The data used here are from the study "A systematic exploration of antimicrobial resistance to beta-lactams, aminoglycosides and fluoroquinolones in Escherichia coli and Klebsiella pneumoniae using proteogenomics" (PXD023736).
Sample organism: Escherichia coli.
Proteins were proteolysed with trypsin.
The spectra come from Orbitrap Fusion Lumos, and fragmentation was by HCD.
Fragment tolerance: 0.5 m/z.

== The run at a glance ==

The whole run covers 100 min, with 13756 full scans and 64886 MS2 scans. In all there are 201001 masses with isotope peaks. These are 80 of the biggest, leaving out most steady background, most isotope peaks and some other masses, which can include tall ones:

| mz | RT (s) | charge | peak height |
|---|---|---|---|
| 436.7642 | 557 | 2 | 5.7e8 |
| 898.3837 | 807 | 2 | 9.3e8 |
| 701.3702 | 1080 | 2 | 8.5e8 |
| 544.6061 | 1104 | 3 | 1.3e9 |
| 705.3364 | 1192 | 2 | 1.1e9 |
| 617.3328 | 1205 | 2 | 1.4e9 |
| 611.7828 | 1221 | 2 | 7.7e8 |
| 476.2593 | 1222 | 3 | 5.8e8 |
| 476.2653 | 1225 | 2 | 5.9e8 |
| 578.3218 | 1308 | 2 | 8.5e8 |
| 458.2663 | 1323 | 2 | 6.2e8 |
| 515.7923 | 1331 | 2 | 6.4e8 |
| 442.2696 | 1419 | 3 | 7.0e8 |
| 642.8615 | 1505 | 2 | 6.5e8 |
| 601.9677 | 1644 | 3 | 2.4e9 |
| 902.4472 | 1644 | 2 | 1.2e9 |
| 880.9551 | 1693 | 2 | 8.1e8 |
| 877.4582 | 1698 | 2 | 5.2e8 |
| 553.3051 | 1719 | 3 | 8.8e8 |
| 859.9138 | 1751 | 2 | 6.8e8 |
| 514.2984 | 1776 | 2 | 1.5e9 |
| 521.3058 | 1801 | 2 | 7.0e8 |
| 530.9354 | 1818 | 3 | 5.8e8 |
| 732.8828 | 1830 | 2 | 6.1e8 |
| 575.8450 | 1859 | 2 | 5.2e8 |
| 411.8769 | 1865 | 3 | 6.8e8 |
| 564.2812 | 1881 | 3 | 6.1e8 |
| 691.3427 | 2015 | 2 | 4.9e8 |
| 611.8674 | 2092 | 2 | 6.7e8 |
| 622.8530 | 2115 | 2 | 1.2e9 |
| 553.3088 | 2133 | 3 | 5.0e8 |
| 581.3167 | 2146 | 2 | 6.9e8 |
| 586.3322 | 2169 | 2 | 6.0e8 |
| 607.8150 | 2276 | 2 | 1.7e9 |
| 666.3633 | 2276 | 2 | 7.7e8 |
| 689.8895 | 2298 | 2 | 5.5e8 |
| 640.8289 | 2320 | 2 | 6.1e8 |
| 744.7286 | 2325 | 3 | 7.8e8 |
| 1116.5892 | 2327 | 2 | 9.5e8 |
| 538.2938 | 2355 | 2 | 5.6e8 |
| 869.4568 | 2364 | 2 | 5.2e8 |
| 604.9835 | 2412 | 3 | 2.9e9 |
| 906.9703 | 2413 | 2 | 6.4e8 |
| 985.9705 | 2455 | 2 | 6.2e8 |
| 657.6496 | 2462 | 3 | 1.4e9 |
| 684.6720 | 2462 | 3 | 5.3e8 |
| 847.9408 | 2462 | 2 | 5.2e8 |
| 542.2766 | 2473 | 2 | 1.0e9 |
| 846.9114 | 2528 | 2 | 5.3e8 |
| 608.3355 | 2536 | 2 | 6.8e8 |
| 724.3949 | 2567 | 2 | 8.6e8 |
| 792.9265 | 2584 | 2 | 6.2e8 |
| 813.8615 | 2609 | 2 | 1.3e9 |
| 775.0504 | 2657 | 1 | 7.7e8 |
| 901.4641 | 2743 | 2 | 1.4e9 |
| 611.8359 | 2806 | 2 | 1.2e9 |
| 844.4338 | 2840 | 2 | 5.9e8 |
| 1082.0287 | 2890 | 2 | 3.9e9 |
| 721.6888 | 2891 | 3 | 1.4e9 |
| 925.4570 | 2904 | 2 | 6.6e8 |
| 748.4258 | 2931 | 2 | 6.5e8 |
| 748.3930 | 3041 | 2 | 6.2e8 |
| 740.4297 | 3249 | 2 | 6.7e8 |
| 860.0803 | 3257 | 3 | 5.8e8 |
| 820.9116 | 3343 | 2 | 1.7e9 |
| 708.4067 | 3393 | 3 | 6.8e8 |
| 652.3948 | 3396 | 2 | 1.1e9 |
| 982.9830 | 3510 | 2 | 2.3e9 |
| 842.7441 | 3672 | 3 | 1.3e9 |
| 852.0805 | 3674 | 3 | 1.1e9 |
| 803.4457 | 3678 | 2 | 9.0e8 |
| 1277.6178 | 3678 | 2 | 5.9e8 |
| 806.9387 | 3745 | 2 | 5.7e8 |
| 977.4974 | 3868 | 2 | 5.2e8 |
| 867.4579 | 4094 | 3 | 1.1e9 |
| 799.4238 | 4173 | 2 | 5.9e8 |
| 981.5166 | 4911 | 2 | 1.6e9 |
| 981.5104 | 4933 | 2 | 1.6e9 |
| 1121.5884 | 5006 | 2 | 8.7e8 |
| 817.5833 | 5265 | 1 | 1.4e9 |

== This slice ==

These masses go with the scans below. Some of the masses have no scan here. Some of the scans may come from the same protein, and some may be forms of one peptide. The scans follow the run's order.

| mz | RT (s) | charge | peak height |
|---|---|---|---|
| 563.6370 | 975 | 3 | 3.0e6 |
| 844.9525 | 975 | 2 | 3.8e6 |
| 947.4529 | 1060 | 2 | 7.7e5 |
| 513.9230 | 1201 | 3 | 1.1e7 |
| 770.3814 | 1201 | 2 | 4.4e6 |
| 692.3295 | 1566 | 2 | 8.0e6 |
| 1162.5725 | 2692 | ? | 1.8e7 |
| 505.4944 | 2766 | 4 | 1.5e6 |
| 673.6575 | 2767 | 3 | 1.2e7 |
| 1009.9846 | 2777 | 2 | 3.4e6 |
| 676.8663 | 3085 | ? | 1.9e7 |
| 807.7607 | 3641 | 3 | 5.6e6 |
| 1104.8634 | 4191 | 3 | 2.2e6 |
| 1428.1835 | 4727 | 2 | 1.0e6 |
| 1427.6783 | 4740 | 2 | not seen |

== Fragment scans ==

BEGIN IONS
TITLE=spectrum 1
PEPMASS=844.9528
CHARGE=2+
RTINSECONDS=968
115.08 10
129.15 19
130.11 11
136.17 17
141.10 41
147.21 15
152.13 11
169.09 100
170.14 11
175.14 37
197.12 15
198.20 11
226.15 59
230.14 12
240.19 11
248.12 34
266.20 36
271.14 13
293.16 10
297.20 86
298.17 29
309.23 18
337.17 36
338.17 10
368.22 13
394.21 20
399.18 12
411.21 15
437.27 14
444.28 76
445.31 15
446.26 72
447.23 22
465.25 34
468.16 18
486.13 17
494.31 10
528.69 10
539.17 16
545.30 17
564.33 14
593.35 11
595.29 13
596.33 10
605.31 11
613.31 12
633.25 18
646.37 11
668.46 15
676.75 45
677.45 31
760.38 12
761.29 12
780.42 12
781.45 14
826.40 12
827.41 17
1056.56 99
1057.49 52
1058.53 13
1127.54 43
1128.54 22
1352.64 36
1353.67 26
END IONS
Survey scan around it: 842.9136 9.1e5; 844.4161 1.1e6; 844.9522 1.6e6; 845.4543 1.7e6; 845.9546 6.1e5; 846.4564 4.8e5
Suggested sequence: PAPAPQAPAQNTTPVTK [99%]
Annotation: y1-H2O 129.15 | a2 141.10 | y1 147.21 | b2 169.09 | y2-H2O 230.14 | y2 248.12 | b3 266.20 | a4 309.23 | b4 337.17 | y4 444.28 | y4 13C 445.31 | y10^2 528.69 | y5 or b6-NH3 545.30 | y11^2 564.33 | a7 605.31 | b7 633.25 | y6 646.37 | y13^2 676.75 | y7 760.38 | y10 1056.56 | y10 13C 1057.49 | y11 1127.54 | y11 13C 1128.54 | y13 1352.64 | y13 13C 1353.67

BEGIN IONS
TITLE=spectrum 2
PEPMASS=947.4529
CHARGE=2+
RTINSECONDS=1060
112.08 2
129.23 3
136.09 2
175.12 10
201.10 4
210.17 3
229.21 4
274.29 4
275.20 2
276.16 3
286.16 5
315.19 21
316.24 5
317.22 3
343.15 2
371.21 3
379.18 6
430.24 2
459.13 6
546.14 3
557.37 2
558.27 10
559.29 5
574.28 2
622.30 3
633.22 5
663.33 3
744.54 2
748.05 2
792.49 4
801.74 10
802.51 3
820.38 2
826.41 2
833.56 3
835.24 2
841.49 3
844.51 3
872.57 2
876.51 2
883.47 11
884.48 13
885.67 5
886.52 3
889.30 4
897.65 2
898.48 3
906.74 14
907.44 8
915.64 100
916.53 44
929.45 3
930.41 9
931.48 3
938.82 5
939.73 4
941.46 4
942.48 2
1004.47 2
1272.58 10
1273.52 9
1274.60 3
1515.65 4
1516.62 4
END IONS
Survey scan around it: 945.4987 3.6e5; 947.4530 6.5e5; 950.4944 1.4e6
Suggested sequence: VEGISALRDESDKDGM[Oxidation]R [90%]
Annotation: y1 175.12 | a2 201.10 | b2 229.21 | b3 286.16 | a4 371.21 | y3 379.18 | b6 557.37 | y5 622.30 | b8 826.41 | y15^2 833.56 | b9 941.46 | b9 13C 942.48 | b12 1272.58 | b12 13C 1273.52 | b14 1515.65 | b14 13C 1516.62

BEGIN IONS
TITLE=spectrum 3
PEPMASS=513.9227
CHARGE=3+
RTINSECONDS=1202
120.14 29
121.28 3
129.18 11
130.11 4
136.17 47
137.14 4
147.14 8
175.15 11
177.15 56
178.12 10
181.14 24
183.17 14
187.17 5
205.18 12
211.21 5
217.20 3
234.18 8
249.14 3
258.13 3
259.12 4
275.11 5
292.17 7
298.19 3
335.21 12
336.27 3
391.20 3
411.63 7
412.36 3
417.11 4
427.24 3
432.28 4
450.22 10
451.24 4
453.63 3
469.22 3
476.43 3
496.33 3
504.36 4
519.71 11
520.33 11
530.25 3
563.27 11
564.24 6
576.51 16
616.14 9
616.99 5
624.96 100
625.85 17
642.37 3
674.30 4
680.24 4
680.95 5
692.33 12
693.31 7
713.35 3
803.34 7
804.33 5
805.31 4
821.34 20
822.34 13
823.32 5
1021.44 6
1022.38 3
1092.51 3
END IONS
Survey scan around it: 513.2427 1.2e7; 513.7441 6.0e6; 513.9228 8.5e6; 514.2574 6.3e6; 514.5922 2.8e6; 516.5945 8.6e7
Suggested sequence: YQPLSEYEAQRR [99%]
Annotation: Y immonium 136.17 | y1 175.15 | b2 292.17 | y7^2 476.43 | y8^2 519.71 | y4 530.25 | y9^2 576.51 | y10-H2O^2 or y10-NH3^2 616.14 | y10^2 624.96 | y5-NH3 642.37

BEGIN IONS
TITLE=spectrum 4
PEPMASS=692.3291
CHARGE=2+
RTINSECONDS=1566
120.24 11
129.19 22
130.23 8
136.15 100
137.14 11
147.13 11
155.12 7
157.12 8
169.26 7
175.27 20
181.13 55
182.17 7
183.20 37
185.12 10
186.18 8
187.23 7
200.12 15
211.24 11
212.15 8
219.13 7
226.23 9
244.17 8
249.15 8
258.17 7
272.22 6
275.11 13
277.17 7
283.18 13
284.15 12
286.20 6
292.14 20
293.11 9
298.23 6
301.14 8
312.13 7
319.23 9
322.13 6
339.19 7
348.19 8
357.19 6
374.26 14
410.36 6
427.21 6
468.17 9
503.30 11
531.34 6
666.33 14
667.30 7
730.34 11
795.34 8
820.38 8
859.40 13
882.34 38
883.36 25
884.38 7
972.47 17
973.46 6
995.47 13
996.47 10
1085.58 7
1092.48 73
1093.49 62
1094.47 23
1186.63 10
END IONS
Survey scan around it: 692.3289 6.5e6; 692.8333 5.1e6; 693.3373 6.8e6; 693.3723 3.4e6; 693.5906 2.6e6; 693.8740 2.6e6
Relative to scan 3, the neutral mass is about 156.10 Da lighter. Shared peaks include that scan's b2 and y1. Shifted by that mass: scan 3's y4 to 374.26 (y3 here).
Suggested sequence: YQPLSEYEAQR [99%]
Annotation: y1-H2O 157.12 | y1 175.27 | b2-NH3 275.11 | y2-NH3 286.20 | b2 292.14 | y3-NH3 357.19 | y3 374.26 | y4 503.30 | y5 666.33 | y5 13C 667.30 | y6 795.34 | y7 882.34 | y7 13C 883.36 | y8 995.47 | y8 13C 996.47 | y9 1092.48 | y9 13C 1093.49

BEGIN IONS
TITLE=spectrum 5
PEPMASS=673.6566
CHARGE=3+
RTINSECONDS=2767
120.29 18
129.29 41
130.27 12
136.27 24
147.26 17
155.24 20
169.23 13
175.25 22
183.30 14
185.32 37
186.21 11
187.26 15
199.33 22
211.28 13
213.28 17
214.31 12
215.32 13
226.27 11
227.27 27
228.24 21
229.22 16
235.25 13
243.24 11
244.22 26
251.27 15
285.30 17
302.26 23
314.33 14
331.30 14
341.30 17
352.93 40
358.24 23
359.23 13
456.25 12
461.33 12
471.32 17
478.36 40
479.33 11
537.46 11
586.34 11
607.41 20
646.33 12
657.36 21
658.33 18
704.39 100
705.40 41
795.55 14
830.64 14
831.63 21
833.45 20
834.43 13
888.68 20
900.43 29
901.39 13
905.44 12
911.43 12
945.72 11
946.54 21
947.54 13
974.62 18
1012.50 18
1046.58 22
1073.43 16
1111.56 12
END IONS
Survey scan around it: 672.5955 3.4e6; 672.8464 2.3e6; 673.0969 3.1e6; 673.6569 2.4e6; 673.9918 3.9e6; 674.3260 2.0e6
Suggested sequence: AGDDAARPEW[Trp->Kynurenin]LEPEFGVR [85%]; something unlisted [15%]
Annotation: F immonium 120.29 | b2 129.29 | y1 175.25 | b3 244.22 | y3 331.30 | y6^2 352.93 | y4-NH3 461.33 | y4 478.36 | y4 13C 479.33 | b10^2 537.46 | y5 607.41 | b7 657.36 | y6 704.39 | y6 13C 705.40 | y13^2 795.55 | y7 833.45 | y7 13C 834.43 | y15^2 888.68 | y8 946.54 | y8 13C 947.54 | y17^2 974.62

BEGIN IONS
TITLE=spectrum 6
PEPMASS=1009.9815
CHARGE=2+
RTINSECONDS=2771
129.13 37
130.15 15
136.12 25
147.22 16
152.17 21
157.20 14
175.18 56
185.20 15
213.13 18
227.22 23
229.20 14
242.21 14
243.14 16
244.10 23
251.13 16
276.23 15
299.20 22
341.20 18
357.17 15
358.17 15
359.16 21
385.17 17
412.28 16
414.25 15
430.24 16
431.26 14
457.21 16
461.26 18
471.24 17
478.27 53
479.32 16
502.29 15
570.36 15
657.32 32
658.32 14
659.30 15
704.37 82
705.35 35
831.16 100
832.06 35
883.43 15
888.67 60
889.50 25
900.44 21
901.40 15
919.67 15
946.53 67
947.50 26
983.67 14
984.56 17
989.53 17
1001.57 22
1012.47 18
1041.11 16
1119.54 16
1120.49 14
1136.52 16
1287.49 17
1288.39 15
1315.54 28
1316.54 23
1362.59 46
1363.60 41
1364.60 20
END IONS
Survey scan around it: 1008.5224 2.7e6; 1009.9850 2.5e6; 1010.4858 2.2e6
The same neutral mass as scan 5, at another charge and at about the same time. The peaks in common include that scan's b2, b3, b7, y1, y4, y6, y8 and y15^2.
Suggested sequence: AGDDAARPEW[Trp->Kynurenin]LEPEFGVR [90%]
Annotation: b2 129.13 | y1 175.18 | b3 244.10 | b4-H2O 341.20 | b4 359.16 | b5 430.24 | y4-NH3 461.26 | y4 478.27 | y4 13C 479.32 | b7 657.32 | b7 13C 658.32 | y6 704.37 | y6 13C 705.35 | y14^2 831.16 | b9 883.43 | y15^2 888.67 | y8 946.53 | y8 13C 947.50 | y9-NH3 1119.54 | y9-NH3 13C 1120.49 | y9 1136.52 | b12 1315.54 | b12 13C 1316.54 | y11 1362.59 | y11 13C 1363.60

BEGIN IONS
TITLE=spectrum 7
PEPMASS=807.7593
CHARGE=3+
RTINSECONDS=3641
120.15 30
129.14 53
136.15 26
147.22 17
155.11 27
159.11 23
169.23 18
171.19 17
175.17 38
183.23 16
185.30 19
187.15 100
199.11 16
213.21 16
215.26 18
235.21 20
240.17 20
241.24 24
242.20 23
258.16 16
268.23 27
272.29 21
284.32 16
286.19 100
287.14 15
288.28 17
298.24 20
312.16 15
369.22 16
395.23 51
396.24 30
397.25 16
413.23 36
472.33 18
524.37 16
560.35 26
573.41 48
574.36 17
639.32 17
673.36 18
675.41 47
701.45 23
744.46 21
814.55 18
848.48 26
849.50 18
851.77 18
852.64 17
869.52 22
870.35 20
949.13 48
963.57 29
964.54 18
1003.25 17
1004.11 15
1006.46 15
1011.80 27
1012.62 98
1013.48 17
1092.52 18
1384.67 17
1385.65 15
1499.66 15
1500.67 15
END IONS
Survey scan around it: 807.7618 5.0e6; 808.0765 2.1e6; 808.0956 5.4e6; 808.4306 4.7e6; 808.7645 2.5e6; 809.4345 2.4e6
Suggested sequence: DAVIPGLQKDYEEDFKTALLR [99%]
Annotation: F immonium 120.15 | Y immonium 136.15 | a2 159.11 | y1 175.17 | b2 187.15 | a3 258.16 | b3 286.19 | y2 288.28 | y4 472.33 | y5 573.41 | y5 13C 574.36 | y17^3 675.41 | y6 701.45 | y13^2 814.55 | y7 848.48 | y7 13C 849.50 | y14-H2O^2 869.52 | y8 963.57 | y8 13C 964.54 | y17-H2O^2 1003.25 | y9 1092.52 | y11 1384.67 | y11 13C 1385.65 | y12 1499.66 | y12 13C 1500.67

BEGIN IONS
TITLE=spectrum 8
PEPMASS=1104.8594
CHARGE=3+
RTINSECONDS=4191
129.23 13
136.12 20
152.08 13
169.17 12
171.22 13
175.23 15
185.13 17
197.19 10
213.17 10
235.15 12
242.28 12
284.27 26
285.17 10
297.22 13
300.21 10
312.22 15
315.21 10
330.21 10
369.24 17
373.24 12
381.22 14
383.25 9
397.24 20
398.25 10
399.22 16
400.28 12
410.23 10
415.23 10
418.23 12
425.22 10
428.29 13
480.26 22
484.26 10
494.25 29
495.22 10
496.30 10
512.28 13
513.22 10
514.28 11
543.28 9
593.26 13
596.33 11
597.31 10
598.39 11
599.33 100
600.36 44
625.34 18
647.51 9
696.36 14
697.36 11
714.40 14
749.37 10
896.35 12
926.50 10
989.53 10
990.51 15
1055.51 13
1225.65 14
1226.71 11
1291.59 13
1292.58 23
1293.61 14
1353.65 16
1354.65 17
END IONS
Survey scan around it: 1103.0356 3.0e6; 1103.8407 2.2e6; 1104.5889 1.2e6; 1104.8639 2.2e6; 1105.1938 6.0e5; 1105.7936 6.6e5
Suggested sequence: PC[Carbamidomethyl]AWPC[Carbamidomethyl]GFSVM[Oxidation]WPPC[Carbamidomethyl]RVRAVPC[Carbamidomethyl]LHLSR [35%]; something unlisted [65%]
Annotation: y1 175.23 | y4-H2O 494.25 | y4-H2O 13C 495.22 | y4 512.28 | y5 625.34 | b11-H2O 1291.59

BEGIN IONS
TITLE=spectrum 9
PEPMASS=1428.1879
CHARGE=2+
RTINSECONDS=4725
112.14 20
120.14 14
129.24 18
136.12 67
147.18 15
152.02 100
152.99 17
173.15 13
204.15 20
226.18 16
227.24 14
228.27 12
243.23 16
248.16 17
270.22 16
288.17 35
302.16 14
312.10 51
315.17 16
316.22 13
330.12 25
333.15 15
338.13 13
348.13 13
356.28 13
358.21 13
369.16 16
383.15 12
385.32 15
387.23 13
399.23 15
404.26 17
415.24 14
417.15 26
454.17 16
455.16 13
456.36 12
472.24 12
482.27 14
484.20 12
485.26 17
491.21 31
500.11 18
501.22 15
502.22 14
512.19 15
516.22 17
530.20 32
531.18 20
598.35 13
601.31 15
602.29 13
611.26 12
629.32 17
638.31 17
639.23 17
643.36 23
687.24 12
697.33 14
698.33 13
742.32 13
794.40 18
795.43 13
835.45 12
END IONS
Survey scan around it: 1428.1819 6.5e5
Suggested sequence: LVDGDELIGVDLTSGEDEVM[Oxidation]LFSAEGK selected as M+1 [90%]
Annotation: F immonium 120.14 | y1 147.18 | y2 204.15 | y3-H2O 315.17 | y3 333.15 | b4 385.32 | y4-NH3 387.23 | y4 404.26 | a5 472.24 | b5-H2O 482.27 | y5 491.21 | b5 500.11 | a6 601.31 | b6-H2O 611.26 | b6 629.32 | y6 638.31 | b7 742.32

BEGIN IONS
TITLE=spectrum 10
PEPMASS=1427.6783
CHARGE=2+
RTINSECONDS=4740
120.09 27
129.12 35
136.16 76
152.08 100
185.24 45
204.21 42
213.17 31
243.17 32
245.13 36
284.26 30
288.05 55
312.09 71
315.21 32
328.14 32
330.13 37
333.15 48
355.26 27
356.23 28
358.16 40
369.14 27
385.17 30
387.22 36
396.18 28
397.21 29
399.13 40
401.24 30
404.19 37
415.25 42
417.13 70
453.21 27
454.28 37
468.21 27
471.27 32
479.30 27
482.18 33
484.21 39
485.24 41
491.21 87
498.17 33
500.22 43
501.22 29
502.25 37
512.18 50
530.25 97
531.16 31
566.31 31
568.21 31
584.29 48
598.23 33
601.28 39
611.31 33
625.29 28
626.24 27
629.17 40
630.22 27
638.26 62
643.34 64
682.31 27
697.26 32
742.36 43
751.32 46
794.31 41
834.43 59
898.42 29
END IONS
Suggested sequence: LVDGDELIGVDLTSGEDEVM[Oxidation]LFSAEGK [99%]
Annotation: F immonium 120.09 | y1-H2O 129.12 | y2 204.21 | b2 213.17 | b3 328.14 | y3 333.15 | b4 385.17 | y4 404.19 | b5-H2O 482.18 | y5 491.21 | b5 500.22 | b6 629.17 | y6 638.26 | b7 742.36 | y7 751.32 | y8 898.42

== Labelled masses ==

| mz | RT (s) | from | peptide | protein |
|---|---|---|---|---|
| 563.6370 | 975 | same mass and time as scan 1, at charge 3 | PAPAPQAPAQNTTPVTK | minC |
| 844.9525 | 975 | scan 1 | PAPAPQAPAQNTTPVTK | minC |
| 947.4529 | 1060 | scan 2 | VEGISALRDESDKDGM[Oxidation]R | gyrA |
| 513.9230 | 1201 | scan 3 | YQPLSEYEAQRR | gyrA |
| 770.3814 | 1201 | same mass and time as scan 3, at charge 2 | YQPLSEYEAQRR | gyrA |
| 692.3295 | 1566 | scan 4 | YQPLSEYEAQR | gyrA |
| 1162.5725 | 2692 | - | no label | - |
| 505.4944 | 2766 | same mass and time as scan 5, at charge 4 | AGDDAARPEW[Trp->Kynurenin]LEPEFGVR | gyrA |
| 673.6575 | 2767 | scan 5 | AGDDAARPEW[Trp->Kynurenin]LEPEFGVR | gyrA |
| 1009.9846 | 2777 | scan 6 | AGDDAARPEW[Trp->Kynurenin]LEPEFGVR | gyrA |
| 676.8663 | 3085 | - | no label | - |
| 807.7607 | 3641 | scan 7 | DAVIPGLQKDYEEDFKTALLR | yihD |
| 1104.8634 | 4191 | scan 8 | PC[Carbamidomethyl]AWPC[Carbamidomethyl]GFSVM[Oxidation]WPPC[Carbamidomethyl]RVRAVPC[Carbamidomethyl]LHLSR (only a guess) | - |
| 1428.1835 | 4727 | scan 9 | LVDGDELIGVDLTSGEDEVM[Oxidation]LFSAEGK selected as M+1 | gyrA |
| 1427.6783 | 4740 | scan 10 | LVDGDELIGVDLTSGEDEVM[Oxidation]LFSAEGK | gyrA |

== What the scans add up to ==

- Scans 2, 3, 4, 5, 6, 9 and 10: 5 peptides of DNA gyrase subunit A (gyrA, P0AES4). These scans cover residues 286-302, 427-444, 551-562 and 676-702 of its 875 residues.